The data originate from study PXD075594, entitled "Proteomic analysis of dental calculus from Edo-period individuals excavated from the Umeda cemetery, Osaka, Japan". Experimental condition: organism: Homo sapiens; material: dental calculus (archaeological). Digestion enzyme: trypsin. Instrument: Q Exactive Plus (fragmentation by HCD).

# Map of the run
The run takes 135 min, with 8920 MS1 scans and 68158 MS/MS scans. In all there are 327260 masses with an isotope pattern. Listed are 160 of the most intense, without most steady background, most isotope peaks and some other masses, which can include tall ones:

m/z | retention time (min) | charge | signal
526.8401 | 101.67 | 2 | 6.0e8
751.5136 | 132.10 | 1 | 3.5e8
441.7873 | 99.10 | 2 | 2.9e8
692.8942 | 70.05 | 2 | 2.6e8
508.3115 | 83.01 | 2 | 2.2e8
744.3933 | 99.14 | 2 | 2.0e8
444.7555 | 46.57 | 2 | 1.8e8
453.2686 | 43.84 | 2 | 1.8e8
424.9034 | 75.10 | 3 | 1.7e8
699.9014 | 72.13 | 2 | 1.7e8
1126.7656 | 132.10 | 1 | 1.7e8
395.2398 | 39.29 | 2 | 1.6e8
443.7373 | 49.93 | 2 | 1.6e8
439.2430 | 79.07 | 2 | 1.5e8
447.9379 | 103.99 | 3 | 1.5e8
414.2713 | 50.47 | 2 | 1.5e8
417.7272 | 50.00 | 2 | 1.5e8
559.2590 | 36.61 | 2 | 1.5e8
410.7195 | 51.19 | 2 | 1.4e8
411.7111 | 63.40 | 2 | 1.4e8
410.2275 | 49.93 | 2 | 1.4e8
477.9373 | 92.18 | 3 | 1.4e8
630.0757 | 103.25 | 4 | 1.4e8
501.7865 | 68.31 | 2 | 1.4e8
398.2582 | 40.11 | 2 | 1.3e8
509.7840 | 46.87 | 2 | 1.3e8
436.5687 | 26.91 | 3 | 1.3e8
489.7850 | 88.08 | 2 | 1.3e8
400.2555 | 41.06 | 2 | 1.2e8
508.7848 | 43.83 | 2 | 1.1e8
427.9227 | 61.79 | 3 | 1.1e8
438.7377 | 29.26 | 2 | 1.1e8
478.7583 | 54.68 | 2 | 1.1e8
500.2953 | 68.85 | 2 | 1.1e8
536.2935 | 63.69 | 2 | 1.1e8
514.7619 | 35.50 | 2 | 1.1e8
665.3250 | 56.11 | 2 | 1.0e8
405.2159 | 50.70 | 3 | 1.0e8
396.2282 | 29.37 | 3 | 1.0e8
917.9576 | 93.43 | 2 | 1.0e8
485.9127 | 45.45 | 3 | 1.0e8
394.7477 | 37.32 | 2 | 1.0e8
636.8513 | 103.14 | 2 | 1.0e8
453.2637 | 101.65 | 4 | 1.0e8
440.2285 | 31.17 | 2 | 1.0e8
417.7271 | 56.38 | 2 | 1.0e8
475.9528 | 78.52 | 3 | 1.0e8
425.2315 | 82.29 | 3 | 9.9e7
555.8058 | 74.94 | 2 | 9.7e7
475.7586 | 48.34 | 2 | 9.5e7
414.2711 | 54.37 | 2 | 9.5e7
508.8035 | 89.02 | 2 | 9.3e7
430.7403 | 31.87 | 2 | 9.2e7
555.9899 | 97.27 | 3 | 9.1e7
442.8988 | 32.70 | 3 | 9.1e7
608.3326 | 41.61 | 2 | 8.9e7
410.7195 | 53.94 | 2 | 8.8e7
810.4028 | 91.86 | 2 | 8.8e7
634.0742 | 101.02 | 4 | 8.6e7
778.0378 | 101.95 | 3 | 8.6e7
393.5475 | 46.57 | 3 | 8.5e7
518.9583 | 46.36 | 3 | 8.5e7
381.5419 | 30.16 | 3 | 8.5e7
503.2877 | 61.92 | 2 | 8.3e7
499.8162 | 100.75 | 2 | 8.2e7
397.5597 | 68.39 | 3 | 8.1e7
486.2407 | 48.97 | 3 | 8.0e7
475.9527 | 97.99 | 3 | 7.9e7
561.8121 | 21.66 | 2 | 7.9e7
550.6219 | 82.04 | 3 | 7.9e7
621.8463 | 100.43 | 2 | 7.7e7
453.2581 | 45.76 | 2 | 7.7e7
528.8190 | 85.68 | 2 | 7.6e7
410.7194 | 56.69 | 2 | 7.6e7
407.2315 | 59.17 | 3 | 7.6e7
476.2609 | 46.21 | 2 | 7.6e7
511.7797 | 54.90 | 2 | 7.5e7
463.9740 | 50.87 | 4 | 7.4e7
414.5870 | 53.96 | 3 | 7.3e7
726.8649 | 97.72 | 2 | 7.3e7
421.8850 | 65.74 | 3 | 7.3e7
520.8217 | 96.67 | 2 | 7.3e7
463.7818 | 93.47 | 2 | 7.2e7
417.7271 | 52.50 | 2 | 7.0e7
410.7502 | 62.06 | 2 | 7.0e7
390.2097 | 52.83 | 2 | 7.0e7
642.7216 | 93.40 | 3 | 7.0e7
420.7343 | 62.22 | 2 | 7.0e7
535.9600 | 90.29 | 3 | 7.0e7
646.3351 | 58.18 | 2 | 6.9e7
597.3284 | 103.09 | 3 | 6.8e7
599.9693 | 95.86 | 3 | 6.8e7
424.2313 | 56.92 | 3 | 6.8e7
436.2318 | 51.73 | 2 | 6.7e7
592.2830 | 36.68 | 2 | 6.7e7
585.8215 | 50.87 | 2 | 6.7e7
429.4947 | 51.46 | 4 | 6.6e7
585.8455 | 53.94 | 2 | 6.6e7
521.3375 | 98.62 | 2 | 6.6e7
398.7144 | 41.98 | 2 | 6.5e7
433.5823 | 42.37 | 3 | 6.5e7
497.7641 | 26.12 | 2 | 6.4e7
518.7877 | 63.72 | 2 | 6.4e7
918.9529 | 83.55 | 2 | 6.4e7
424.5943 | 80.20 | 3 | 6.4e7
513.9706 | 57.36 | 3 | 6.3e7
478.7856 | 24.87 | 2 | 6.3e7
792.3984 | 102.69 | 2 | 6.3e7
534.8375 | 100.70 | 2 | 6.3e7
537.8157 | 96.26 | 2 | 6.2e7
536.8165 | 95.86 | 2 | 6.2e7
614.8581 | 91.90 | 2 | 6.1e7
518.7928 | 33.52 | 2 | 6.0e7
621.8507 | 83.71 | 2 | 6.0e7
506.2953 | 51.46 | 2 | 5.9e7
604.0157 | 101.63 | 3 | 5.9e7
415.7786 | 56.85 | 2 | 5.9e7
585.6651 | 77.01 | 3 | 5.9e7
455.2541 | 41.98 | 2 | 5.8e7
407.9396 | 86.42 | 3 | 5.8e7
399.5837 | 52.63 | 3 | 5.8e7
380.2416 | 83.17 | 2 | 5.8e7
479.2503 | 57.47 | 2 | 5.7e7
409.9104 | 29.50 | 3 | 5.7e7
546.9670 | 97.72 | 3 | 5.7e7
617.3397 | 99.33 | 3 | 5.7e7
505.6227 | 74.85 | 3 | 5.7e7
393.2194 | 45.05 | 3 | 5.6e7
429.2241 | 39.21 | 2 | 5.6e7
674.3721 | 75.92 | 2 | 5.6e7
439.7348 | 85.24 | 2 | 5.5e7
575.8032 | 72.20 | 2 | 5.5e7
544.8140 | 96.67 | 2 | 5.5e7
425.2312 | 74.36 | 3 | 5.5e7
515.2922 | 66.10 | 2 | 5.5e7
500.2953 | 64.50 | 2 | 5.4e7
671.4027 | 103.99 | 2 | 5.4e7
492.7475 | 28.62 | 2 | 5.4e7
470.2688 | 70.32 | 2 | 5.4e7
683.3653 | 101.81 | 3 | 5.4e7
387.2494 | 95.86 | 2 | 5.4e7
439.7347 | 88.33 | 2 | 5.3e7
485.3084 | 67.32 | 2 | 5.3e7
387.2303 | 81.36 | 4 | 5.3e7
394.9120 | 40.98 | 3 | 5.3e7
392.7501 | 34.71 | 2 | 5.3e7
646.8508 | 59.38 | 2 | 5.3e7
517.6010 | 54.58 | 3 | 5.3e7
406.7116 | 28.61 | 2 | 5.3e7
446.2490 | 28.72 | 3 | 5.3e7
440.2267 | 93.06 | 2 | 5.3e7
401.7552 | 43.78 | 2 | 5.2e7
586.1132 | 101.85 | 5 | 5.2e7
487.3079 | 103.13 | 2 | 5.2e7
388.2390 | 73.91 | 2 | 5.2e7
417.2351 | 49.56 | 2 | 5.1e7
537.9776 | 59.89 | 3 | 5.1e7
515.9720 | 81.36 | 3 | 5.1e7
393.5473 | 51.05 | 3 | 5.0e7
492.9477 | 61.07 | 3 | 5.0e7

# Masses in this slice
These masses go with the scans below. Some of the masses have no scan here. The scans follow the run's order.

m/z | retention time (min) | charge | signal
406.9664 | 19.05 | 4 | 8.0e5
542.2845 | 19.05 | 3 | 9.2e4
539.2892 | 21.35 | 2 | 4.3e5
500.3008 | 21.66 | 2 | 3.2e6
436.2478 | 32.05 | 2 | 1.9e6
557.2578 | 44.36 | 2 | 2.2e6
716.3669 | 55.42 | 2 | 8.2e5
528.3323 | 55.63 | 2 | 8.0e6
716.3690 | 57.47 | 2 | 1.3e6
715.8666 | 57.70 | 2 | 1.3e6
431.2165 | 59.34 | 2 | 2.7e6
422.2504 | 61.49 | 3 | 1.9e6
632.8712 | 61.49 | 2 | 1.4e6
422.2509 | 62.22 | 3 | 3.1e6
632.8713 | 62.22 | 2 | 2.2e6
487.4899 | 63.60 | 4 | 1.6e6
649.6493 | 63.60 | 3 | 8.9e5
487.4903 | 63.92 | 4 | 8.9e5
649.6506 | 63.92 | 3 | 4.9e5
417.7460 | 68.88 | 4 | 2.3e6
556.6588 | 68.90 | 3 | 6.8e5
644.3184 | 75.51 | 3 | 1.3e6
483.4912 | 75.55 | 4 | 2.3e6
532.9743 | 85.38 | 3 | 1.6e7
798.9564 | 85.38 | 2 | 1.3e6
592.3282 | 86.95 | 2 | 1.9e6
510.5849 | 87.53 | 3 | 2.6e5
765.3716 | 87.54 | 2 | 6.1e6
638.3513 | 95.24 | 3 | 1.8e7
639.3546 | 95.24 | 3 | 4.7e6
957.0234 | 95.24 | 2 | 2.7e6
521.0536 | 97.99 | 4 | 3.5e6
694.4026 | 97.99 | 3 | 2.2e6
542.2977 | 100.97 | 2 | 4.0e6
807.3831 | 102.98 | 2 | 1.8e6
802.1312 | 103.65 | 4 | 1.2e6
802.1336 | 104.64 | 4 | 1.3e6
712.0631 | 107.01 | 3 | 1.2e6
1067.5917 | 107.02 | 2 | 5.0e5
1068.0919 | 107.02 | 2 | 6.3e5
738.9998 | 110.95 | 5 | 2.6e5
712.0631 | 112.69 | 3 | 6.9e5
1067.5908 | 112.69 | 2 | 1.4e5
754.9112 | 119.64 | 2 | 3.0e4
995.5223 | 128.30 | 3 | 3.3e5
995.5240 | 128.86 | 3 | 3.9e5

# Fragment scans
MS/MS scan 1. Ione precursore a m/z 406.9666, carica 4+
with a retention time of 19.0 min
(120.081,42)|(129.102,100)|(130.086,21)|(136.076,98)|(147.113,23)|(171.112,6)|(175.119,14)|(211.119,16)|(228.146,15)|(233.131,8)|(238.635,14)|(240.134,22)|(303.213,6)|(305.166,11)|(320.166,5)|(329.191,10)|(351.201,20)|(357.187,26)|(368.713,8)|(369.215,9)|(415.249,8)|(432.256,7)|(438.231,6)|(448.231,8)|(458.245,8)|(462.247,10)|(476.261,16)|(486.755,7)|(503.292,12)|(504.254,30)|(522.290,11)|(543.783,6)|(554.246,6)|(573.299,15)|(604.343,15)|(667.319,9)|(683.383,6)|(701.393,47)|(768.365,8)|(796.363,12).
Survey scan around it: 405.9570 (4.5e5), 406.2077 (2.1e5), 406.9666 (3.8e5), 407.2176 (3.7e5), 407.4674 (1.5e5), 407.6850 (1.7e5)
Fragment ions:
129.10: y1-18
136.08: imm. Y
701.39: y6
120.08: imm. F
504.25: b4
357.19: b3
147.11: y1
130.09: y1-17
351.20: y6^2
476.26: a4
211.12: b2-17
228.15: b2
604.34: y5
503.29: y4
796.36: b6
329.19: a3
667.32: b5
415.25: y7^2
768.37: a6
432.26: y3
303.21: y2
683.38: y6-18
Likeliest peptide: AREFYEKPTAERK
Confidence: very strong, 99%

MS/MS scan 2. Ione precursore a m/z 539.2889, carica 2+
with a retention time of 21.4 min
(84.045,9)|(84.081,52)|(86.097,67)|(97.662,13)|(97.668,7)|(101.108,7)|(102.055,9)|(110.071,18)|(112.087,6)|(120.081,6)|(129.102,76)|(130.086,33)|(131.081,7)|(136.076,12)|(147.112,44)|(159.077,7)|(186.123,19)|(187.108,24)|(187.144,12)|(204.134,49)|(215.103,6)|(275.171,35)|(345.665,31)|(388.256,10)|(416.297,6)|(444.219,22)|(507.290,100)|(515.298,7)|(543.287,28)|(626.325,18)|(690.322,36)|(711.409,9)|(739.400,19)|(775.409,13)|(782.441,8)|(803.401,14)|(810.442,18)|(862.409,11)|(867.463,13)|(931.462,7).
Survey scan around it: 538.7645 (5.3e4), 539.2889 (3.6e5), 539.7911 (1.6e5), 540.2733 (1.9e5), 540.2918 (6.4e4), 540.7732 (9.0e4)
Fragment ions:
507.29: parent-64^2
129.10: y1-18
86.10: imm. L/I
84.08: imm. K-17
204.13: y2
147.11: y1
690.32: b6
275.17: y3
130.09: y1-17
345.67: b6^2
543.29: b5
187.11: y2-17
444.22: b4
186.12: y2-18
810.44: b8-64
626.33: b6-64
803.40: b7
867.46: b9-64
775.41: a7
388.26: y4
931.46: b9
101.11: imm. K
215.10: internal DV
112.09: imm. R-17
Likeliest peptide: RATDVM[Oxidation]IAGK
Confidence: strong, 90%

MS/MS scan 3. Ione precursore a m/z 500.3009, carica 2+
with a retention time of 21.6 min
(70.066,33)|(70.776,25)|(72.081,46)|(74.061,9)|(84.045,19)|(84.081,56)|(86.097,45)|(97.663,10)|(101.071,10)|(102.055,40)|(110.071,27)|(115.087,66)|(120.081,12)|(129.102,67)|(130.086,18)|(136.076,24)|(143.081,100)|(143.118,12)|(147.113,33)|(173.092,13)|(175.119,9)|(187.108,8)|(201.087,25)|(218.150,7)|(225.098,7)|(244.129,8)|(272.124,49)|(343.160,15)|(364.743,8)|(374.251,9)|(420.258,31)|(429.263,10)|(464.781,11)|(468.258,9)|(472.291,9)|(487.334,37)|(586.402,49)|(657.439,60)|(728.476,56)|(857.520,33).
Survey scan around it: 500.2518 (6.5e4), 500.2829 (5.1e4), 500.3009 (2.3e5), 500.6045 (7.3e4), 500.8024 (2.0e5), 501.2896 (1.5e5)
Fragment ions:
143.08: b2
129.10: y1-18
115.09: a2
657.44: y6
728.48: y7
84.08: imm. K-17
586.40: y5
272.12: b3
72.08: imm. V
86.10: imm. L/I
102.06: imm. E
487.33: y4
857.52: y8
147.11: y1
420.26: y8-18^2
201.09: internal AE
84.05: imm. E-18
130.09: y1-17
343.16: b4
173.09: internal AE-28
464.78: y9^2
429.26: y8^2
374.25: y3
364.74: y7^2
244.13: a3
218.15: y2
Likeliest peptide: AAEAAVIRAK
Confidence: very strong, 99%

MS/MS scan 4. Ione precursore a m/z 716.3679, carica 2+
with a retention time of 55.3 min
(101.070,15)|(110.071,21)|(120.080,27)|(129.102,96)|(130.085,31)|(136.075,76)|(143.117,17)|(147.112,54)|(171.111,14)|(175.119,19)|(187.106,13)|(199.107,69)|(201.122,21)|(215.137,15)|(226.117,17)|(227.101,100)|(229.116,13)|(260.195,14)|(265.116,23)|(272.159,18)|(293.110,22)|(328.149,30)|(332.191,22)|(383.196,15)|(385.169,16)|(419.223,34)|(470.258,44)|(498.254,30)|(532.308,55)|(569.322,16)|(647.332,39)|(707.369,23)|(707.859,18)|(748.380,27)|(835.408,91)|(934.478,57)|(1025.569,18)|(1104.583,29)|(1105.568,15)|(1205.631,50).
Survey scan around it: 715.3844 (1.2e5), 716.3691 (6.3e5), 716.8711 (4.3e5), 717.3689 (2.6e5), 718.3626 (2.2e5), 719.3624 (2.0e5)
Fragment ions:
227.10: b2
129.10: y1-18
835.41: y8
199.11: a2
934.48: y9
532.31: y5
147.11: y1
1205.63: y12
470.26: a5
647.33: y6
419.22: y4
130.09: y1-17
498.25: b5
328.15: b3
1104.58: y11
748.38: y7
332.19: y3
201.12: internal LS
707.86: parent-17^2
272.16: internal TGL
143.12: internal GL-28
385.17: b4
101.07: imm. Q
171.11: internal GL
187.11: internal VS
229.12: internal DL
Likeliest peptide: PETGLVSTDLSGQK
Confidence: very strong, 99%

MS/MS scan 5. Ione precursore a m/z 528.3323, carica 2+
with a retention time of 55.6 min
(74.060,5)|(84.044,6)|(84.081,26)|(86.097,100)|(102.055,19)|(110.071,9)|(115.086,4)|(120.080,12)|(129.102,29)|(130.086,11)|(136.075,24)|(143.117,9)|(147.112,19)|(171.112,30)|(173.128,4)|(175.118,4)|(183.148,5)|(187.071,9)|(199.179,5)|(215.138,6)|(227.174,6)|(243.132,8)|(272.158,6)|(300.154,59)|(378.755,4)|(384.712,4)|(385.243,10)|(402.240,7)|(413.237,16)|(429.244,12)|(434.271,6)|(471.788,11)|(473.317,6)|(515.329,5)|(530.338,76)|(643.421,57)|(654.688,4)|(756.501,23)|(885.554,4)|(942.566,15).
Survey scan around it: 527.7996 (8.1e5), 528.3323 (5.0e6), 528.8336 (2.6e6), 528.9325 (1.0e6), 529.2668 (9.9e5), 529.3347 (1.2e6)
Fragment ions:
86.10: imm. L/I
530.34: y5
300.15: b3
643.42: y6
171.11: b2
129.10: y1-18
84.08: imm. K-17
756.50: y7
147.11: y1
102.06: imm. E
413.24: b4
942.57: y9
471.79: y9^2
130.09: y1-17
385.24: a4
187.07: internal GE
143.12: a2
243.13: internal EL
215.14: internal EL-28
473.32: y4
84.04: imm. E-18
434.27: y8-18^2
272.16: a3
227.17: internal LL
199.18: internal LL-28
885.55: y8
378.76: y7^2
Likeliest peptide: LGELLGARVK
Confidence: very strong, 99%

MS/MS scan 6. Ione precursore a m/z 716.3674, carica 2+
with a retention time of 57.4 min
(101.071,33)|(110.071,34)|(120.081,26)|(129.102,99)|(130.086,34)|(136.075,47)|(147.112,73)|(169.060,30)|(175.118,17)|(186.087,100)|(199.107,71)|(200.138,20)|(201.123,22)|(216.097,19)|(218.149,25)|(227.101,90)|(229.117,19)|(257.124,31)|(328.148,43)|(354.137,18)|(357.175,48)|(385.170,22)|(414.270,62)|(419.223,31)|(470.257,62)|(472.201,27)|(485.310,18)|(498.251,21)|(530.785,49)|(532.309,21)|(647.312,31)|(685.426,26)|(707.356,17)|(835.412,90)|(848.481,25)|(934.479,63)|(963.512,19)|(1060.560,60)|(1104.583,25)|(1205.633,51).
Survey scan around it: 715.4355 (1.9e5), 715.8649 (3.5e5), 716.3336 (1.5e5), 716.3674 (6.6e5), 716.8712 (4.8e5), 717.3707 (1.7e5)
The same precursor as scan 4, but 2 min later. Shared peaks include that scan's b5, y1, y4, y5, y8, y9, y11 and y12.
Fragment ions:
186.09: internal GQ
129.10: y1-18
227.10: b2
835.41: y8
147.11: y1
199.11: a2
934.48: y9
470.26: a5
1205.63: y12
357.18: a4
328.15: b3
130.09: y1-17
101.07: imm. Q
419.22: y4
1104.58: y11
385.17: b4
201.12: internal LS
498.25: b5
532.31: y5
229.12: internal DL
707.36: parent-18^2
Likeliest peptide: PETGLVSTDLSGQK
Confidence: very strong, 99%

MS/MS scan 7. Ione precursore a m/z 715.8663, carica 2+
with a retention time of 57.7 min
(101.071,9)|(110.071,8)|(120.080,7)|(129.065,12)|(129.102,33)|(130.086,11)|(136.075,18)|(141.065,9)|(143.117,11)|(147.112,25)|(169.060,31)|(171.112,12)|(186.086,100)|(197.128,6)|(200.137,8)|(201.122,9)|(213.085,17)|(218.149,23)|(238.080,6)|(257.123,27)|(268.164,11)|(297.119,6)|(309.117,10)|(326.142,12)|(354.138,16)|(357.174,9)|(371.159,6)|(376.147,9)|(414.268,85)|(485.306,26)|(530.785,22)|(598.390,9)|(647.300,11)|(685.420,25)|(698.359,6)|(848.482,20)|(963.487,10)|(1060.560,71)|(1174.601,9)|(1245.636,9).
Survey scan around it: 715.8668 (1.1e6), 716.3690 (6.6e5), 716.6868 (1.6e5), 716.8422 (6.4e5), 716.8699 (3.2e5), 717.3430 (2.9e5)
Fragment ions:
186.09: b2
414.27: y4
1060.56: y10
129.10: y1-18
169.06: b2-17
257.12: b3
485.31: y5
147.11: y1
685.42: y7
218.15: y2
530.79: y10^2
848.48: y8
136.08: imm. Y
213.09: internal PD
354.14: b4-17
171.11: internal VA
647.30: internal PDYSLA
268.16: internal APV
143.12: internal VA-28
130.09: y1-17
598.39: y6
1174.60: y11
101.07: imm. Q
201.12: y2-17
1245.64: y12
376.15: internal PDY
200.14: y2-18
197.13: internal PV
Likeliest peptide: GQANPDYSLAPVAK
Confidence: very strong, 99%

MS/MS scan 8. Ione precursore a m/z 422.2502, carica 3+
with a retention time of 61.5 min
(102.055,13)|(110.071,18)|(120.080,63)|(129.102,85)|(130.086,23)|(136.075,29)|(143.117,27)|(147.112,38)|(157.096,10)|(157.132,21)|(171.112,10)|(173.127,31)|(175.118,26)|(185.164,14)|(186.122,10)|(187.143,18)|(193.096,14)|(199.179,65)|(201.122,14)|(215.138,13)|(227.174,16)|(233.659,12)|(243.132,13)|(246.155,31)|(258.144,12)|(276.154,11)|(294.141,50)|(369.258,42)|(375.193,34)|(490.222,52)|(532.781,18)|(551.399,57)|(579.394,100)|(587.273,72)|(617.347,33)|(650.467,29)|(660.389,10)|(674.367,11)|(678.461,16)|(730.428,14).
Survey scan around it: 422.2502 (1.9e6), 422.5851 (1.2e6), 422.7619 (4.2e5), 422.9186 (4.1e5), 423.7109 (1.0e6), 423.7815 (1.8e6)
Fragment ions:
579.39: b5
587.27: y5
551.40: a5
490.22: y4
294.14: y5^2
369.26: b3
375.19: y3
246.16: y2
650.47: a6
175.12: y1
678.46: b6
102.06: imm. E
233.66: b4^2
Likeliest peptide: RIVPIVPDEAR
Confidence: very strong, 99%

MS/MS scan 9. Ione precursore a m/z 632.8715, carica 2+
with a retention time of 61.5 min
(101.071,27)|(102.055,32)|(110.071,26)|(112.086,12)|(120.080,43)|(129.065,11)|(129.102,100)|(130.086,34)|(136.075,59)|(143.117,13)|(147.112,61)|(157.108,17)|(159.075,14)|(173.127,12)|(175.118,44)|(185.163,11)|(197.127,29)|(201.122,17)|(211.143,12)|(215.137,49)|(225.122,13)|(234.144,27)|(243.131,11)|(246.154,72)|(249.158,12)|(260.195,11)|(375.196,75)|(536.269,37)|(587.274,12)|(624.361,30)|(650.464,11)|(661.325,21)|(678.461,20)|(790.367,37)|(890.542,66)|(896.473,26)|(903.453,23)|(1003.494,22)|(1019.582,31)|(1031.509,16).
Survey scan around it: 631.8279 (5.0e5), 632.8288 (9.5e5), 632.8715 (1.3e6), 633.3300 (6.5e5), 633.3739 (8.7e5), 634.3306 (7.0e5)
The same neutral mass as scan 8, in a different charge state and at about the same time. Recurring here: that scan's b6, y1, y2, y3 and y5.
Fragment ions:
375.20: y3
246.15: y2
890.54: b8
175.12: y1
102.06: imm. E
1019.58: b9
896.47: y8
678.46: b6
157.11: y1-18
112.09: imm. R-17
587.27: y5
650.46: a6
Likeliest peptide: RIVPIVPDEAR
Confidence: very strong, 99%

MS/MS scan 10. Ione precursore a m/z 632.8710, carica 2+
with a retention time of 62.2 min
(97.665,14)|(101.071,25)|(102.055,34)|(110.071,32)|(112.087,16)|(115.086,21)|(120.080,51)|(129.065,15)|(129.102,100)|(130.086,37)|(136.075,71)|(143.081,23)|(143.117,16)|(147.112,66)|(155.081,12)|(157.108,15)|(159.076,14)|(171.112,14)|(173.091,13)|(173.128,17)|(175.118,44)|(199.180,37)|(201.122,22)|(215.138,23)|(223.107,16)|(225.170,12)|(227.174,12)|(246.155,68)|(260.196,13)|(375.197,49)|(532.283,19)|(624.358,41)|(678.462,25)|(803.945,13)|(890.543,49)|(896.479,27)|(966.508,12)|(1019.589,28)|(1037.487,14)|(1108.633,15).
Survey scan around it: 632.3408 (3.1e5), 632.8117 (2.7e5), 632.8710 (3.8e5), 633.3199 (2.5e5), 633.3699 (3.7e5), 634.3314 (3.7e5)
The same precursor as scan 9. Recurring here: scan 9's b6, b8, b9, y1, y2, y3 and y8.
Fragment ions:
246.16: y2
890.54: b8
375.20: y3
175.12: y1
624.36: parent-17^2
102.06: imm. E
1019.59: b9
896.48: y8
678.46: b6
112.09: imm. R-17
1108.63: y10
157.11: y1-18
Likeliest peptide: RIVPIVPDEAR
Confidence: very strong, 99%

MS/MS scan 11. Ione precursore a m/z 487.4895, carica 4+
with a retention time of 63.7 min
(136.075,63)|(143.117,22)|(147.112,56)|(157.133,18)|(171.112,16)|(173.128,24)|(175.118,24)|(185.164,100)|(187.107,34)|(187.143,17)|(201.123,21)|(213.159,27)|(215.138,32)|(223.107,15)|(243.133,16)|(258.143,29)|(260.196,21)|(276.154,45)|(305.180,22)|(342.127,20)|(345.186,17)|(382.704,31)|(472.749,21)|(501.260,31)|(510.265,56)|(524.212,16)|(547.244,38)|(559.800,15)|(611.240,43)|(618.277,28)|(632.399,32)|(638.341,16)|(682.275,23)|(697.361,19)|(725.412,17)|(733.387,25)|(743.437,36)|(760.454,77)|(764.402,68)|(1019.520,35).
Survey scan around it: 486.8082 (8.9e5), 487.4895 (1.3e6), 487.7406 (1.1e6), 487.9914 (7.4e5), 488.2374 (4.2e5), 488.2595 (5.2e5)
Fragment ions:
764.40: b6
510.27: b9^2
611.24: y5
547.24: y5-64
1019.52: b9
382.70: b6^2
501.26: b9-18^2
258.14: internal TGV
618.28: y6-64
175.12: y1
682.28: y6
472.75: b8-18^2
345.19: y3-64
524.21: y4
559.80: b10^2
Likeliest peptide: LRHEIDPTGVFASDM[Oxidation]SR
Confidence: strong, 90%

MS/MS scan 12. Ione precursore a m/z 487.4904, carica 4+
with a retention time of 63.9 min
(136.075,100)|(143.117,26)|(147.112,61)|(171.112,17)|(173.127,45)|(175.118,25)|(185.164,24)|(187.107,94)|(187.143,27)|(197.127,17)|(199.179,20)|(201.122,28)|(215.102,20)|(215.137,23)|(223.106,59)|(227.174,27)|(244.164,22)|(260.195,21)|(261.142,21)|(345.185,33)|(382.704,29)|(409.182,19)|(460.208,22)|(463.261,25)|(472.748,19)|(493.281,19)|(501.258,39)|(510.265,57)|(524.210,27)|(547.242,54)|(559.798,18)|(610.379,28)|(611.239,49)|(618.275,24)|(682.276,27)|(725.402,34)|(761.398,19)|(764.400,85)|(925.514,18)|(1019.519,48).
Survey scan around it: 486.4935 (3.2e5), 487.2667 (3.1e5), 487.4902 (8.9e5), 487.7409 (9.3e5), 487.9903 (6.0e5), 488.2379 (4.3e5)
The same precursor as scan 11 and at about the same time. Recurring here: that scan's b6^2, b9, b9^2, b10^2, y1, y4, y5 and y6.
Fragment ions:
764.40: b6
510.27: b9^2
547.24: y5-64
611.24: y5
1019.52: b9
501.26: b9-18^2
345.19: y3-64
382.70: b6^2
524.21: y4
682.28: y6
175.12: y1
618.28: y6-64
460.21: y4-64
472.75: b8-18^2
409.18: y3
559.80: b10^2
Likeliest peptide: LRHEIDPTGVFASDM[Oxidation]SR
Confidence: very strong, 99%

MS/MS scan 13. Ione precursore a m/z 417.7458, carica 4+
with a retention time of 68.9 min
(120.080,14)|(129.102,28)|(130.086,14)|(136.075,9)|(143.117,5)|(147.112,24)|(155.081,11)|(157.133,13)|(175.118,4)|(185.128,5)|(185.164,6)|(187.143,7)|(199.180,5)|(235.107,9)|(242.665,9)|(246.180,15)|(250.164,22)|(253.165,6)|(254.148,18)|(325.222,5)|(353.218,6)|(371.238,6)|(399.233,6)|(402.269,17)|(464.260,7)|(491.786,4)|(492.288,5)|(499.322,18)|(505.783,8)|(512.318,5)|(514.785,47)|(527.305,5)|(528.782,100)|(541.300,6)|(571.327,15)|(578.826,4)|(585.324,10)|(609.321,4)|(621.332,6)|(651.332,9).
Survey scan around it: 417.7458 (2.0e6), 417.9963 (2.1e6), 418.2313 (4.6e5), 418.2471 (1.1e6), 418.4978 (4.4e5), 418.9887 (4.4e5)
Fragment ions:
528.78: b9^2
129.10: y1-18
147.11: y1
250.16: y5^2
499.32: y5
254.15: internal PGV
402.27: y4
246.18: y2
130.09: y1-17
157.13: internal IA-28
155.08: internal PG
585.32: b10^2
464.26: b8^2
399.23: b3
353.22: internal PGVV
253.17: b2-17
371.24: a3
512.32: b4
185.13: internal IA
578.83: y11^2
Likeliest peptide: IREIAMRGEIPGVVK
Confidence: very strong, 99%

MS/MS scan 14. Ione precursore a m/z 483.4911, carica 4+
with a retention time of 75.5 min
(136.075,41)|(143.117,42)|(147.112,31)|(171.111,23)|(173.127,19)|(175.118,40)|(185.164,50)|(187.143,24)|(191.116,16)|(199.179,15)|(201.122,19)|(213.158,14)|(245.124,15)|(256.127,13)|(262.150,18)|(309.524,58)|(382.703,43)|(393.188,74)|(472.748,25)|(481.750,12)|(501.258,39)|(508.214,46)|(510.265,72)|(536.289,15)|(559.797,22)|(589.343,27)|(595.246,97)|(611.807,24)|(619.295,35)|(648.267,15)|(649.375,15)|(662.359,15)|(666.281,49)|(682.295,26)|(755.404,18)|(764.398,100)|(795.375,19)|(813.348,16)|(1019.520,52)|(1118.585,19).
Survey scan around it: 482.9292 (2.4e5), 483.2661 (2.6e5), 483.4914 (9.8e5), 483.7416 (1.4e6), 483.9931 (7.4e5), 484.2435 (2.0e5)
Against scan 11, the neutral mass is about 15.99 Da lighter. The peaks in common include that scan's b6, b6^2, b9, b9^2, b10^2 and y1. Moved by the same mass: that scan's y4 to 508.21, y5 to 595.25, y6 to 666.28.
Fragment ions:
764.40: b6
595.25: y5
393.19: y3
510.27: b9^2
1019.52: b9
666.28: y6
508.21: y4
382.70: b6^2
175.12: y1
501.26: b9-18^2
472.75: b8-18^2
559.80: b10^2
1118.59: b10
262.15: y2
813.35: y7
245.12: y2-17
536.29: b4
648.27: y6-18
649.38: b5
256.13: internal PTG
481.75: b8^2
Likeliest peptide: LRHEIDPTGVFASDMSR
Confidence: very strong, 99%

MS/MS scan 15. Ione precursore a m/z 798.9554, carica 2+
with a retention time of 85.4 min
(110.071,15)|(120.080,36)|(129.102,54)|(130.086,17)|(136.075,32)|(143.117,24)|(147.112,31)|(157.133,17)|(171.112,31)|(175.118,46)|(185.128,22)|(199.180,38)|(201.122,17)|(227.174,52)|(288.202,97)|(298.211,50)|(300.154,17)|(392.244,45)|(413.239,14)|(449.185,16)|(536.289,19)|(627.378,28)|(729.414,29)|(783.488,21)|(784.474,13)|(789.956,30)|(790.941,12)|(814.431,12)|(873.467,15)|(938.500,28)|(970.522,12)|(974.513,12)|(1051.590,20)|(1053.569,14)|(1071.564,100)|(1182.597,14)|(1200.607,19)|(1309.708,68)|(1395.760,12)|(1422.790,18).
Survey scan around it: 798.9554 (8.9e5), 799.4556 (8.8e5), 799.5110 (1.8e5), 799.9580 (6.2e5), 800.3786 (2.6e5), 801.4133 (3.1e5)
Fragment ions:
288.20: y2
1309.71: b13
175.12: y1
789.96: parent-18^2
627.38: y5
938.50: y8-17
185.13: b2
783.49: y6
1051.59: y9-17
1422.79: b14
157.13: a2
970.52: b10
1395.76: y13-17
814.43: b9
Likeliest peptide: IASGSLLGDRPIELR
Confidence: strong, 90%

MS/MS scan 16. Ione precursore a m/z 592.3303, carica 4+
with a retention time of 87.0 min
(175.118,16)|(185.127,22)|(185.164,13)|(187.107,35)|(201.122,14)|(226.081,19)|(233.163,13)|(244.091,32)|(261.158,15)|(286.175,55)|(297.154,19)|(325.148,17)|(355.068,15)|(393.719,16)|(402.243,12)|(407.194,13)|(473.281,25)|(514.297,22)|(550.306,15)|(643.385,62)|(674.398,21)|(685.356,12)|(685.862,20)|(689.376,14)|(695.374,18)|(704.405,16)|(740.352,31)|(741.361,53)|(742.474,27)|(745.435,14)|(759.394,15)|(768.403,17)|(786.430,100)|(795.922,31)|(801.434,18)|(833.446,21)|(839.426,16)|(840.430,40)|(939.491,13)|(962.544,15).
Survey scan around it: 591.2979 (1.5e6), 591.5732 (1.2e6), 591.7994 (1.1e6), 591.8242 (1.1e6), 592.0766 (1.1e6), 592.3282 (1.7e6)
Fragment ions:
643.39: y6
473.28: y4
833.45: b7
695.37: b13^2
175.12: y1
704.41: b6
402.24: y3
Likeliest peptide: SAYRIIEGKGVTNYAVGLAVQR isolated at M+1
Confidence: strong, 90%

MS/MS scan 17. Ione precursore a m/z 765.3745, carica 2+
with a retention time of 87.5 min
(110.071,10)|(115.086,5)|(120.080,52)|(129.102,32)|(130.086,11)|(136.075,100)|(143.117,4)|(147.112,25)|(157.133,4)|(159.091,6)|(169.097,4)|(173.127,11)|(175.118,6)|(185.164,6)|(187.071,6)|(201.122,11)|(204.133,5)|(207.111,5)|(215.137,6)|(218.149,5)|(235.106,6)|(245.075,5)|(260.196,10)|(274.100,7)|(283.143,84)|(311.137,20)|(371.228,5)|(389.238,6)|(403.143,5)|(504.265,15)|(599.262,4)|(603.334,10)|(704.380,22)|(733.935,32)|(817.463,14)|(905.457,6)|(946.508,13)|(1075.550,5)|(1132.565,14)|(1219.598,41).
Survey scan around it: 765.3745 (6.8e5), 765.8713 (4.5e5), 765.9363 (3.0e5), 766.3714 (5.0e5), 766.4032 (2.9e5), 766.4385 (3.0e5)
Fragment ions:
136.08: imm. Y
283.14: a2
120.08: imm. F
1219.60: y11
129.10: y1-18
147.11: y1
704.38: y6
311.14: b2
504.27: y4
1132.57: y10
817.46: y7
946.51: y8
201.12: internal TV
173.13: internal TV-28
130.09: y1-17
603.33: y5
260.20: y2
235.11: internal FS
215.14: internal LT
389.24: y3
187.07: internal GE
1075.55: y9
403.14: internal SGEE
207.11: internal FS-28
245.08: internal DE
371.23: y3-18
Likeliest peptide: YFSGEELTVDEIK
Confidence: very strong, 99%

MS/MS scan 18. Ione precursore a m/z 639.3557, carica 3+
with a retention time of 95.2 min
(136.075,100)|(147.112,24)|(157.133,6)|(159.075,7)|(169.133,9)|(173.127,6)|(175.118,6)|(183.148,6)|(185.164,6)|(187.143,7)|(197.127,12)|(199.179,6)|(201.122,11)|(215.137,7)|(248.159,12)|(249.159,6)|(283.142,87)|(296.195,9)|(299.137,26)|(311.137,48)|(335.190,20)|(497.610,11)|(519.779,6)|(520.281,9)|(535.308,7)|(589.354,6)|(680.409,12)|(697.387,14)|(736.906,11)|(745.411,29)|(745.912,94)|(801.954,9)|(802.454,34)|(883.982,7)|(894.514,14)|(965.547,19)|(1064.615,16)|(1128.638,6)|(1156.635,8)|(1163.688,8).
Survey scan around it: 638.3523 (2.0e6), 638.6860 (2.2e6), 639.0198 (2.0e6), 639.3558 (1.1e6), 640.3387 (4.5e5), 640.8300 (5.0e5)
Fragment ions:
136.08: imm. Y
745.91: y14^2 isotope
283.14: a2
311.14: b2
802.45: y15^2 isotope
745.41: y14^2
147.11: y1
335.19: y3
197.13: internal TI-18
248.16: y2
201.12: internal TV
801.95: y15^2
187.14: internal TI-28
215.14: internal TI
535.31: y5
173.13: internal TV-28
Likeliest peptide: FYLPSEGRTITLTVSTK isolated at M+3
Confidence: strong, 90%

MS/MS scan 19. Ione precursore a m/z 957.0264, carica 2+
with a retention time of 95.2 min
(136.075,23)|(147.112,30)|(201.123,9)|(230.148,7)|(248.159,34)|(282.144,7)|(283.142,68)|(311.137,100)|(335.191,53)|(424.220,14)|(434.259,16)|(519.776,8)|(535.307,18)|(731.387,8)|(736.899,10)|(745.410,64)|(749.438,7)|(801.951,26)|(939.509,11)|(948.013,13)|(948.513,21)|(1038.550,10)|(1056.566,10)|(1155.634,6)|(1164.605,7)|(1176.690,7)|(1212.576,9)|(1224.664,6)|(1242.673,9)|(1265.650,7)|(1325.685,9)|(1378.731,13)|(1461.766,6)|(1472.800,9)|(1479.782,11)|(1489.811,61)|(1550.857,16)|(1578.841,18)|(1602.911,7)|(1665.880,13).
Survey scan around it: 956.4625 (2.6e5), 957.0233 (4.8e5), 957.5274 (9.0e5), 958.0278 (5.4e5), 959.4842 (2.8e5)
Fragment ions:
311.14: b2
283.14: a2
745.41: y14^2
1489.81: y14
335.19: y3
248.16: y2
147.11: y1
801.95: y15^2
136.08: imm. Y
948.51: parent-17^2
1578.84: b14
535.31: y5
1550.86: a14
434.26: y4
424.22: b3
948.01: parent-18^2
1378.73: b12
1665.88: b15
1479.78: b13
736.90: y14-17^2
201.12: internal TV
1472.80: y14-17
731.39: b13-18^2
230.15: y2-18
749.44: y7
1164.61: b10
1176.69: y11
1265.65: b11
1602.91: y15
1461.77: b13-18
Likeliest peptide: FYLPSEGRTITLTVSTK
Confidence: very strong, 99%

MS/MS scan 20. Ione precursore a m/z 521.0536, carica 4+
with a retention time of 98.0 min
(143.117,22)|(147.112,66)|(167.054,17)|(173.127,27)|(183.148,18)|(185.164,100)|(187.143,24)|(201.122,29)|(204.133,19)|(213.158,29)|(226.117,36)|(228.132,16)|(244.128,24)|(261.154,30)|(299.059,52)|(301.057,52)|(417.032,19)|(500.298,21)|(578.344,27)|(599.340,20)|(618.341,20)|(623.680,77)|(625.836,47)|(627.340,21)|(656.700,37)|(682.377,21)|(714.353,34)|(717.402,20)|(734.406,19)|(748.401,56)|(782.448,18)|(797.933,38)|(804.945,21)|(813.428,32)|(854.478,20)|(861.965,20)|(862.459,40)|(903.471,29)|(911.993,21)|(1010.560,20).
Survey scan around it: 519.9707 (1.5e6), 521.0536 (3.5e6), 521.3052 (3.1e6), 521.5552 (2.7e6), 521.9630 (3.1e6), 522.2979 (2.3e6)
Fragment ions:
185.16: a2
623.68: y17^3
147.11: y1
656.70: y18^3
261.15: y2
213.16: b2
578.34: y11^2
244.13: y2-17
500.30: b4
627.34: b12^2
854.48: b16^2
599.34: y5-17
782.45: y15-18^2
228.13: internal LN
Likeliest peptide: IVMRIPTDGGGRLVIELNK
Confidence: strong, 90%

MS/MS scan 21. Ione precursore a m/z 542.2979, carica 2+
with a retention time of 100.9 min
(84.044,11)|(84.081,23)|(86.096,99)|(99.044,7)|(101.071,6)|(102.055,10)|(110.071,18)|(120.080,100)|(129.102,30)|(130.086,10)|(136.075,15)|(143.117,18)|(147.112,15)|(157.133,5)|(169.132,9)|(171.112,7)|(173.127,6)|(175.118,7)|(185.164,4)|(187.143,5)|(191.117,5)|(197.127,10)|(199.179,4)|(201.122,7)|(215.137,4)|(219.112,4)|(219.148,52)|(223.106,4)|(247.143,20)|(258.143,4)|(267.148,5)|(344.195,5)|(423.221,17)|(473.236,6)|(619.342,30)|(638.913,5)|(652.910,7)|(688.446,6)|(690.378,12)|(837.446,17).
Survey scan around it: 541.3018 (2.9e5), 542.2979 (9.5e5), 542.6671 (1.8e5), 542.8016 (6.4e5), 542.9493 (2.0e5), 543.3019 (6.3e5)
Fragment ions:
120.08: imm. F
219.15: a2
619.34: y5
129.10: y1-18
84.08: imm. K-17
247.14: b2
423.22: y3
837.45: y7
147.11: y1
690.38: y6
84.04: imm. E-18
197.13: internal PV
130.09: y1-17
102.06: imm. E
169.13: internal PV-28
473.24: internal PVFE
344.20: internal PVF
191.12: internal FA-28
219.11: internal FA
258.14: y2-18
Likeliest peptide: VFFAPVFEK
Confidence: very strong, 99%

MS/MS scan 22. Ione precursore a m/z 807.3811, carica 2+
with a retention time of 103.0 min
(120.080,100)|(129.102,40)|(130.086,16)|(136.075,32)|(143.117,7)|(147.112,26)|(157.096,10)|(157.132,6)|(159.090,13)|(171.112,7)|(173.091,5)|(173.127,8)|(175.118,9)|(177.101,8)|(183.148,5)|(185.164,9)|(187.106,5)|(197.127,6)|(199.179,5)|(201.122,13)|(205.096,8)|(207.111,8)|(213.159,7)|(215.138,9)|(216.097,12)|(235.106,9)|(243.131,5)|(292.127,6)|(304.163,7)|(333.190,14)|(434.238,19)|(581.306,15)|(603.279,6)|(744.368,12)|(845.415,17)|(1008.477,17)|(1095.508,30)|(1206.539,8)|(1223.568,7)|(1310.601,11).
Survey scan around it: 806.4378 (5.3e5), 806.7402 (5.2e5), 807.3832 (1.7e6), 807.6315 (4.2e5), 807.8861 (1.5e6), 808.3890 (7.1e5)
Fragment ions:
120.08: imm. F
129.10: a2
136.08: imm. Y
1095.51: y8
147.11: y1
434.24: y3
845.42: y6
1008.48: y7
130.09: y1-17
581.31: y4
333.19: y2
159.09: imm. W
216.10: internal SQ
744.37: y5
1310.60: y10
157.10: b2
235.11: internal FS
177.10: internal GF-28
1206.54: y9-17
207.11: internal FS-28
205.10: internal GF
1223.57: y9
304.16: b3
292.13: internal GFS
603.28: y9-18^2
Likeliest peptide: VGFSQSYTYFTWK
Confidence: strong, 90%

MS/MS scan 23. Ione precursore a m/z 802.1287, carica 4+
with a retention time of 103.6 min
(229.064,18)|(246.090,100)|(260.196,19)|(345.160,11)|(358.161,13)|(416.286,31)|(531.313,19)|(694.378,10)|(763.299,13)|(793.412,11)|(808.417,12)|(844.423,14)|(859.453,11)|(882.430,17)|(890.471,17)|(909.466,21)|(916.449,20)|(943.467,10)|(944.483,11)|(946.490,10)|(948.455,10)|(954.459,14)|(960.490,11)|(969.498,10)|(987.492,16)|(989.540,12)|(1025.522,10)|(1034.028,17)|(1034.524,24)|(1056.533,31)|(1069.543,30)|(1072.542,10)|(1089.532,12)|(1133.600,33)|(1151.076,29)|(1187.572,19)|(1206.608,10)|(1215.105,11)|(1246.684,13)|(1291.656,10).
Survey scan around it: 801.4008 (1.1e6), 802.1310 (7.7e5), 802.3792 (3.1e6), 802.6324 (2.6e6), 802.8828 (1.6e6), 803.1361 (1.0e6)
Fragment ions:
246.09: b2
1056.53: y9
416.29: y4
1069.54: y19^2
1151.08: y20^2
1034.52: y18^2 isotope
909.47: y8
531.31: y5
260.20: y2
1187.57: y10
229.06: b2-17
882.43: y23^3
1034.03: y18^2
954.46: y25^3
808.42: y7
345.16: b3
960.49: y17^2
1215.11: y21^2
694.38: y6
Likeliest peptide: MNVDTDTQYAFTR[Methyl]PVAGHMFTNYDGVLK
Confidence: moderate, 80%

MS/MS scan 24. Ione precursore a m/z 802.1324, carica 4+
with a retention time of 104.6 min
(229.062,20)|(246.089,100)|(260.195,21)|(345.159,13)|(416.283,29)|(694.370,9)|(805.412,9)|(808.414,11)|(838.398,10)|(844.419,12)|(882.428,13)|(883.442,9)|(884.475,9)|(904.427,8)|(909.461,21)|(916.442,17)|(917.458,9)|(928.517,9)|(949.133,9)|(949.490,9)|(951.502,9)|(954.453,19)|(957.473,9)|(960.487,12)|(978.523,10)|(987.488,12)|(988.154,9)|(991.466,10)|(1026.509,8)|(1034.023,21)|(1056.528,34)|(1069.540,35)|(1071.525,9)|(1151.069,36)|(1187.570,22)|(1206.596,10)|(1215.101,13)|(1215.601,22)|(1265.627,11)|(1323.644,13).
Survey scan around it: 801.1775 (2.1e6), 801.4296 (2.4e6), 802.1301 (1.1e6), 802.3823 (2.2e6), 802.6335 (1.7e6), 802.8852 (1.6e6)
Fragment ions:
246.09: b2
1151.07: y20^2
1069.54: y19^2
1056.53: y9
416.28: y4
1187.57: y10
1215.60: y21^2 isotope
260.20: y2
909.46: y8
1034.02: y18^2
229.06: b2-17
954.45: y25^3
1215.10: y21^2
345.16: b3
882.43: y23^3
960.49: y17^2
808.41: y7
1265.63: y22^2
1206.60: y21-17^2
694.37: y6
Likeliest peptide: MNVDTDTQYAFTR[Methyl]PVAGHMFTNYDGVLK
Confidence: moderate, 80%

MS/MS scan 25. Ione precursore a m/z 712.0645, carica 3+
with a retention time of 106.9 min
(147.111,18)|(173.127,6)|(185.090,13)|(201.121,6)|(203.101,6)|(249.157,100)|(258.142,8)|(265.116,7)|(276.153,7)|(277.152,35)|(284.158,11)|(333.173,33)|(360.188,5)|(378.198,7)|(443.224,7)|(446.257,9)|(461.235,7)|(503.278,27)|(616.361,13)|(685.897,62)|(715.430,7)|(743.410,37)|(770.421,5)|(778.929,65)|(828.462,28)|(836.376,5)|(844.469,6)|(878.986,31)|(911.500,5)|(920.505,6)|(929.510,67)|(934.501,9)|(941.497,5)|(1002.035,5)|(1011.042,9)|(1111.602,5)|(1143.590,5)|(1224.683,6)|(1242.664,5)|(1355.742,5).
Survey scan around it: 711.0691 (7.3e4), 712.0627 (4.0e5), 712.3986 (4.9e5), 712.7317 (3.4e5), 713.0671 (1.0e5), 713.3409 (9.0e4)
Fragment ions:
249.16: a2
929.51: y18^2
778.93: y15^2
685.90: y13^2
743.41: y14^2
277.15: b2
333.17: y3
878.99: y17^2
828.46: y16^2
503.28: y5
147.11: y1
185.09: internal TT-18
616.36: y6
446.26: y4
1011.04: y19^2
258.14: y2-18
715.43: y7
461.24: b4-18
378.20: b3
265.12: internal YT
276.15: y2
203.10: internal TT
173.13: internal TV-28
920.51: y18-18^2
844.47: y8
201.12: internal TV
770.42: y15-17^2
1002.04: y19-18^2
360.19: b3-18
Likeliest peptide: LYTTVADGLRTVEVLGLGEK
Confidence: very strong, 99%

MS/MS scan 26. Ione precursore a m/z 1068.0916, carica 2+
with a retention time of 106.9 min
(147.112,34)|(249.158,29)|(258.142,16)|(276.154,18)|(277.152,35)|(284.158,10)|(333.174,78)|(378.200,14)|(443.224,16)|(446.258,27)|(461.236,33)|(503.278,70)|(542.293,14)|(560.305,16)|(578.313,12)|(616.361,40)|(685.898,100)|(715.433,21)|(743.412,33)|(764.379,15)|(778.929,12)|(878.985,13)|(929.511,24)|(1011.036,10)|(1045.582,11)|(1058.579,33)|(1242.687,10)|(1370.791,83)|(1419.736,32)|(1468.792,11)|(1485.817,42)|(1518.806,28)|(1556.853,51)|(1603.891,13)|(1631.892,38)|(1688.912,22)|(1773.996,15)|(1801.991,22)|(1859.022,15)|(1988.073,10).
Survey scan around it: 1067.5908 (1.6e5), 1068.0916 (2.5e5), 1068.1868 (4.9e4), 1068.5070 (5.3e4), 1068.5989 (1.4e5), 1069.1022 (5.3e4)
Fragment ions:
685.90: y13^2
1370.79: y13
333.17: y3
503.28: y5
1556.85: y15
1485.82: y14
616.36: y6
1631.89: b15
277.15: b2
147.11: y1
461.24: b4-18
1058.58: parent-18^2
743.41: y14^2
1419.74: b13
249.16: a2
1518.81: b14
446.26: y4
929.51: y18^2
1801.99: b17
1688.91: b16
715.43: y7
276.15: y2
560.31: b5-18
258.14: y2-18
1859.02: b18
764.38: b7
1774.00: a17
378.20: b3
1603.89: a15
878.99: y17^2
778.93: y15^2
578.31: b5
1468.79: y14-17
1011.04: y19^2
1988.07: b19
Likeliest peptide: LYTTVADGLRTVEVLGLGEK isolated at M+1
Confidence: very strong, 99%

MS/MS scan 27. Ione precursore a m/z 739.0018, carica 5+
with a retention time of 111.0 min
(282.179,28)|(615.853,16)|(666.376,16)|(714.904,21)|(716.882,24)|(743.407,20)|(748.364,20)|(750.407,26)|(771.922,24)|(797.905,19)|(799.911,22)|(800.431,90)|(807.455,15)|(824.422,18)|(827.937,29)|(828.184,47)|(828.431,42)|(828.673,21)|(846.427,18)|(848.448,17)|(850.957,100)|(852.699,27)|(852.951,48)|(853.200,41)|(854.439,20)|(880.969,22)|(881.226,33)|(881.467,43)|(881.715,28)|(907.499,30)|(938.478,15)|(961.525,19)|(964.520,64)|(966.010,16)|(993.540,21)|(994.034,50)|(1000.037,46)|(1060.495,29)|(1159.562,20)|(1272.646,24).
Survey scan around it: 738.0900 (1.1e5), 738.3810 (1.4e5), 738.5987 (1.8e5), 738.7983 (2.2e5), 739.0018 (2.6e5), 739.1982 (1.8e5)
Fragment ions:
850.96: y18^2
800.43: y17^2
964.52: y20^2
1000.04: y21^2
881.47: b16^2
907.50: y19^2
282.18: b3
750.41: y23^3
771.92: y16^2
714.90: y14^2
743.41: y15^2
615.85: y12^2
666.38: y13^2
938.48: b17^2
Likeliest peptide: APLVLIDRDGQFDIHANLTGGGPTGQAGAFRLAIAR isolated at M+2
Confidence: strong, 90%

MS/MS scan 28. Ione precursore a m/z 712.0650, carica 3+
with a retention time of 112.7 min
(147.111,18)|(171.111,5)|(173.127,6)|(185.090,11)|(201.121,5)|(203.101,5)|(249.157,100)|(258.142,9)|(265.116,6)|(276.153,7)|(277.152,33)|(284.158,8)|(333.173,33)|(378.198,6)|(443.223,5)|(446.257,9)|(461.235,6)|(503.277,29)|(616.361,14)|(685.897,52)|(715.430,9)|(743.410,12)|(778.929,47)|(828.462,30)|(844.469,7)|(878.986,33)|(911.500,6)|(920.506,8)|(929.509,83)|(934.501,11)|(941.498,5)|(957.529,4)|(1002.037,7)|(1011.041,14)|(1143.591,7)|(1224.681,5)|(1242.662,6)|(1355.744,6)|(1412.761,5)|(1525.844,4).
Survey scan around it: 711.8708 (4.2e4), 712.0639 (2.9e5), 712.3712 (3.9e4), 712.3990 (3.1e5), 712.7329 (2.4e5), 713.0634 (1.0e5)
The same precursor as scan 25, but 6 min later. Shared peaks include that scan's y8, y13^2, y14^2, y15^2, y16^2, y17^2, y18^2 and y19^2.
Fragment ions:
249.16: a2
929.51: y18^2
685.90: y13^2
778.93: y15^2
333.17: y3
277.15: b2
878.99: y17^2
828.46: y16^2
503.28: y5
147.11: y1
616.36: y6
1011.04: y19^2
743.41: y14^2
185.09: internal TT-18
446.26: y4
715.43: y7
258.14: y2-18
920.51: y18-18^2
844.47: y8
1002.04: y19-18^2
276.15: y2
378.20: b3
173.13: internal TV-28
461.24: b4-18
265.12: internal YT
203.10: internal TT
201.12: internal TV
171.11: internal VA
Likeliest peptide: LYTTVADGLRTVEVLGLGEK
Confidence: very strong, 99%

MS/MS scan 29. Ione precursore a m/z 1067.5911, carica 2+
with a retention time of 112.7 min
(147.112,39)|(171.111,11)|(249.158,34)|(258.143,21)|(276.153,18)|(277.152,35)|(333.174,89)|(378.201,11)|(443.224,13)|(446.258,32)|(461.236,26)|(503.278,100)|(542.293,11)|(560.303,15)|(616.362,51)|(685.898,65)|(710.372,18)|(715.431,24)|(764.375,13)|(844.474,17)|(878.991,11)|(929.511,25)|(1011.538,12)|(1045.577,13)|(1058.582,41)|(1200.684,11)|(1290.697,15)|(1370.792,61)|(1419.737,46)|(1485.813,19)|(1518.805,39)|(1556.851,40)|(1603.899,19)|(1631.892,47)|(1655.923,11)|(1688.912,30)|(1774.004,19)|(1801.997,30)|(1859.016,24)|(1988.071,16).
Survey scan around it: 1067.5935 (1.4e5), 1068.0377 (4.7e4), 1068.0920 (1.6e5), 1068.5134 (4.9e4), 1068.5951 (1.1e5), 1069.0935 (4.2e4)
Same neutral mass as scan 25, in a different charge state, but 6 min later. The peaks in common include scan 25's y4, y5, y6, y7, y8, y13^2, y17^2 and y18^2.
Fragment ions:
503.28: y5
333.17: y3
685.90: y13^2
1370.79: y13
616.36: y6
1631.89: b15
1419.74: b13
1058.58: parent-18^2
1556.85: y15
147.11: y1
1518.81: b14
277.15: b2
249.16: a2
446.26: y4
1688.91: b16
1802.00: b17
461.24: b4-18
929.51: y18^2
715.43: y7
1859.02: b18
258.14: y2-18
1603.90: a15
1485.81: y14
1774.00: a17
276.15: y2
710.37: b13^2
844.47: y8
1988.07: b19
1290.70: b12
560.30: b5-18
764.38: b7
378.20: b3
171.11: internal VA
878.99: y17^2
1655.92: y16
1200.68: y11
Likeliest peptide: LYTTVADGLRTVEVLGLGEK
Confidence: very strong, 99%

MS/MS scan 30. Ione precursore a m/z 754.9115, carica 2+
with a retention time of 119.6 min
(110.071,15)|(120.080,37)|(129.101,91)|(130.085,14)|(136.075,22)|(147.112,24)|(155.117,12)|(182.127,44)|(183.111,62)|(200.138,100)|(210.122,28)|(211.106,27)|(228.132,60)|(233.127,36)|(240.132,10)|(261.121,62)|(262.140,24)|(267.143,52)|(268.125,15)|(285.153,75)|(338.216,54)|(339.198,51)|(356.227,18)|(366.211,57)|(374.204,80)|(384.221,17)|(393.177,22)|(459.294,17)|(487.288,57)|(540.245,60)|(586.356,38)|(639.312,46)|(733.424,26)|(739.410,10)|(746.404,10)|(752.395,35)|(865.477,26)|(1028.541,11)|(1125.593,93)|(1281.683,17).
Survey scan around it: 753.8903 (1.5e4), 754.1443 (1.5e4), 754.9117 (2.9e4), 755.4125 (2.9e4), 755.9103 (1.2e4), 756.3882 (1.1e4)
Fragment ions:
200.14: a2
1125.59: y9
129.10: y1-18
374.20: internal PYI
285.15: b3
261.12: internal PY
228.13: b2
540.25: y4
487.29: internal PYII
366.21: b4-18
267.14: b3-18
639.31: y5
586.36: internal PYIIV
120.08: imm. F
233.13: internal PY-28
752.40: y6
210.12: b2-18
211.11: b2-17
865.48: y7
733.42: internal PYIIVF
262.14: y2
147.11: y1
136.08: imm. Y
393.18: y3
356.23: a4
384.22: b4
1281.68: y11
268.13: b3-17
130.09: y1-17
1028.54: y8
739.41: b7-18
Likeliest peptide: QVGVPYIIVFMN[Deamidated]K
Confidence: very strong, 99%

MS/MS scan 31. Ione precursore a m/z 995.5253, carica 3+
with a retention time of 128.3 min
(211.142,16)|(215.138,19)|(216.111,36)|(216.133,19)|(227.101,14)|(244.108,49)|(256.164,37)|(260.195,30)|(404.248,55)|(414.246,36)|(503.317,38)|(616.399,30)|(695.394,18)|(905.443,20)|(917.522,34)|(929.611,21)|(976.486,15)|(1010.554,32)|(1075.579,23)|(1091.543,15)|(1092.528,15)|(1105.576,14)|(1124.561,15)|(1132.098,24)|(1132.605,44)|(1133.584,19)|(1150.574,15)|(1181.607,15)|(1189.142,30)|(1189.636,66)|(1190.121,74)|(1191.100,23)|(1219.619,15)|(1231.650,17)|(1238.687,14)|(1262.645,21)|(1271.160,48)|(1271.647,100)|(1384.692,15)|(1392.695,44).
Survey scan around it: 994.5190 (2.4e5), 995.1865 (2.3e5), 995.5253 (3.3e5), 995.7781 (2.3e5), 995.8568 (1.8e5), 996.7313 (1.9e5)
Fragment ions:
404.25: y4
244.11: internal GW
1271.16: y22^2
1132.61: y20^2 isotope
1392.70: y24^2
503.32: y5
256.16: b3
216.11: internal GW-28
917.52: y17^2
1010.55: y18^2
616.40: y6
260.20: y2
1132.10: y20^2
1262.65: y22-17^2
215.14: internal LT
216.13: internal SK
Likeliest peptide: VVGWYDNEWGYSNRLVDLTVLVGSKL isolated at M+2
Confidence: strong, 90%

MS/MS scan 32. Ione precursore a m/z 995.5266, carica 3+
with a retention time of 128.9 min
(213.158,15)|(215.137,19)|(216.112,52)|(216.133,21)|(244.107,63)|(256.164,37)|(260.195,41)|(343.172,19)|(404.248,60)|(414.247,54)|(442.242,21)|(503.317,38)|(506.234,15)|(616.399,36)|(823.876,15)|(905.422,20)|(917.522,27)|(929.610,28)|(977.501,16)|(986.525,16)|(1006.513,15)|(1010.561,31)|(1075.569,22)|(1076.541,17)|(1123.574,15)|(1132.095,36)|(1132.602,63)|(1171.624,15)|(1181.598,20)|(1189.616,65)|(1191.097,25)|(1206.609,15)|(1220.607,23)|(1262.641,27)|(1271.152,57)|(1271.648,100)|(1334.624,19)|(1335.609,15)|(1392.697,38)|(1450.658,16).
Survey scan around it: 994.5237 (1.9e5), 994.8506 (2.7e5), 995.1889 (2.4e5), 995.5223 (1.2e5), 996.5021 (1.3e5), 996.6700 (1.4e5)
Fragment ions:
1271.65: y22^2 isotope
1189.62: y21^2
244.11: internal GW
1132.60: y20^2 isotope
404.25: y4
1271.15: y22^2
414.25: a4
216.11: internal GW-28
260.20: y2
503.32: y5
1392.70: y24^2
256.16: b3
616.40: y6
1132.10: y20^2
1010.56: y18^2
917.52: y17^2
1262.64: y22-17^2
216.13: internal SK
442.24: b4
343.17: internal VGW
215.14: internal LT
506.23: internal VGWY
213.16: internal LV
Likeliest peptide: VVGWYDNEWGYSNRLVDLTVLVGSKL isolated at M+2
Confidence: strong, 90%

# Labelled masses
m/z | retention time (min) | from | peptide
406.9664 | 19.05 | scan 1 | AREFYEKPTAERK
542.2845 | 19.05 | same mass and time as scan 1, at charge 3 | AREFYEKPTAERK
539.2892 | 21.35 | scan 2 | RATDVM[Oxidation]IAGK
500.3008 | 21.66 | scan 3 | AAEAAVIRAK
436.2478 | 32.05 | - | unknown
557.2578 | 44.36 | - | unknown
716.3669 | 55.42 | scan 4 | PETGLVSTDLSGQK
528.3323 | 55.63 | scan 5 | LGELLGARVK
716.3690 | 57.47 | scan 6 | PETGLVSTDLSGQK
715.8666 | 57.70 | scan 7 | GQANPDYSLAPVAK
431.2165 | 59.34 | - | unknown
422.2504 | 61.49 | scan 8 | RIVPIVPDEAR
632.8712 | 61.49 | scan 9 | RIVPIVPDEAR
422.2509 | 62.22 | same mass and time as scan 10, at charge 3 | RIVPIVPDEAR
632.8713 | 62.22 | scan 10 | RIVPIVPDEAR
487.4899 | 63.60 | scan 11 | LRHEIDPTGVFASDM[Oxidation]SR
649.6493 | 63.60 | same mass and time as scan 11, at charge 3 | LRHEIDPTGVFASDM[Oxidation]SR
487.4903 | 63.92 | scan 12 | LRHEIDPTGVFASDM[Oxidation]SR
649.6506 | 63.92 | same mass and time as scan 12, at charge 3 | LRHEIDPTGVFASDM[Oxidation]SR
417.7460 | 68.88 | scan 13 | IREIAMRGEIPGVVK
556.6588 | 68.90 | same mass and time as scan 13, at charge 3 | IREIAMRGEIPGVVK
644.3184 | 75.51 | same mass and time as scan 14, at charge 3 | LRHEIDPTGVFASDMSR
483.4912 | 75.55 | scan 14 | LRHEIDPTGVFASDMSR
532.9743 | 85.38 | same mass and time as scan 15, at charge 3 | IASGSLLGDRPIELR
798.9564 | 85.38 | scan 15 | IASGSLLGDRPIELR
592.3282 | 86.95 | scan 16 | SAYRIIEGKGVTNYAVGLAVQR isolated at M+1
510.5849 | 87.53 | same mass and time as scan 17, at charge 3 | YFSGEELTVDEIK
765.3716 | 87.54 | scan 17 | YFSGEELTVDEIK
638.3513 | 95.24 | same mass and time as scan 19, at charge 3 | FYLPSEGRTITLTVSTK
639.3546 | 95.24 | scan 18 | FYLPSEGRTITLTVSTK isolated at M+3
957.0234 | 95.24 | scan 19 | FYLPSEGRTITLTVSTK
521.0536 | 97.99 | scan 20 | IVMRIPTDGGGRLVIELNK
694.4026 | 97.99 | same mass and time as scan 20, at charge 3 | IVMRIPTDGGGRLVIELNK
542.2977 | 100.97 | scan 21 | VFFAPVFEK
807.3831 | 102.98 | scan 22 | VGFSQSYTYFTWK
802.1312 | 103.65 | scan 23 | MNVDTDTQYAFTR[Methyl]PVAGHMFTNYDGVLK (uncertain)
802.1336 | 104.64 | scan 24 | MNVDTDTQYAFTR[Methyl]PVAGHMFTNYDGVLK (uncertain)
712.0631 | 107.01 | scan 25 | LYTTVADGLRTVEVLGLGEK
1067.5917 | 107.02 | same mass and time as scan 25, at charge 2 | LYTTVADGLRTVEVLGLGEK
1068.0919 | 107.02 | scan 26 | LYTTVADGLRTVEVLGLGEK isolated at M+1
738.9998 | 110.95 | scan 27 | APLVLIDRDGQFDIHANLTGGGPTGQAGAFRLAIAR isolated at M+2
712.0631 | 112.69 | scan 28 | LYTTVADGLRTVEVLGLGEK
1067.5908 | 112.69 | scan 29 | LYTTVADGLRTVEVLGLGEK
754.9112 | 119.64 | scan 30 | QVGVPYIIVFMN[Deamidated]K
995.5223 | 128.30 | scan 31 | VVGWYDNEWGYSNRLVDLTVLVGSKL isolated at M+2
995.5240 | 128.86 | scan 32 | VVGWYDNEWGYSNRLVDLTVLVGSKL isolated at M+2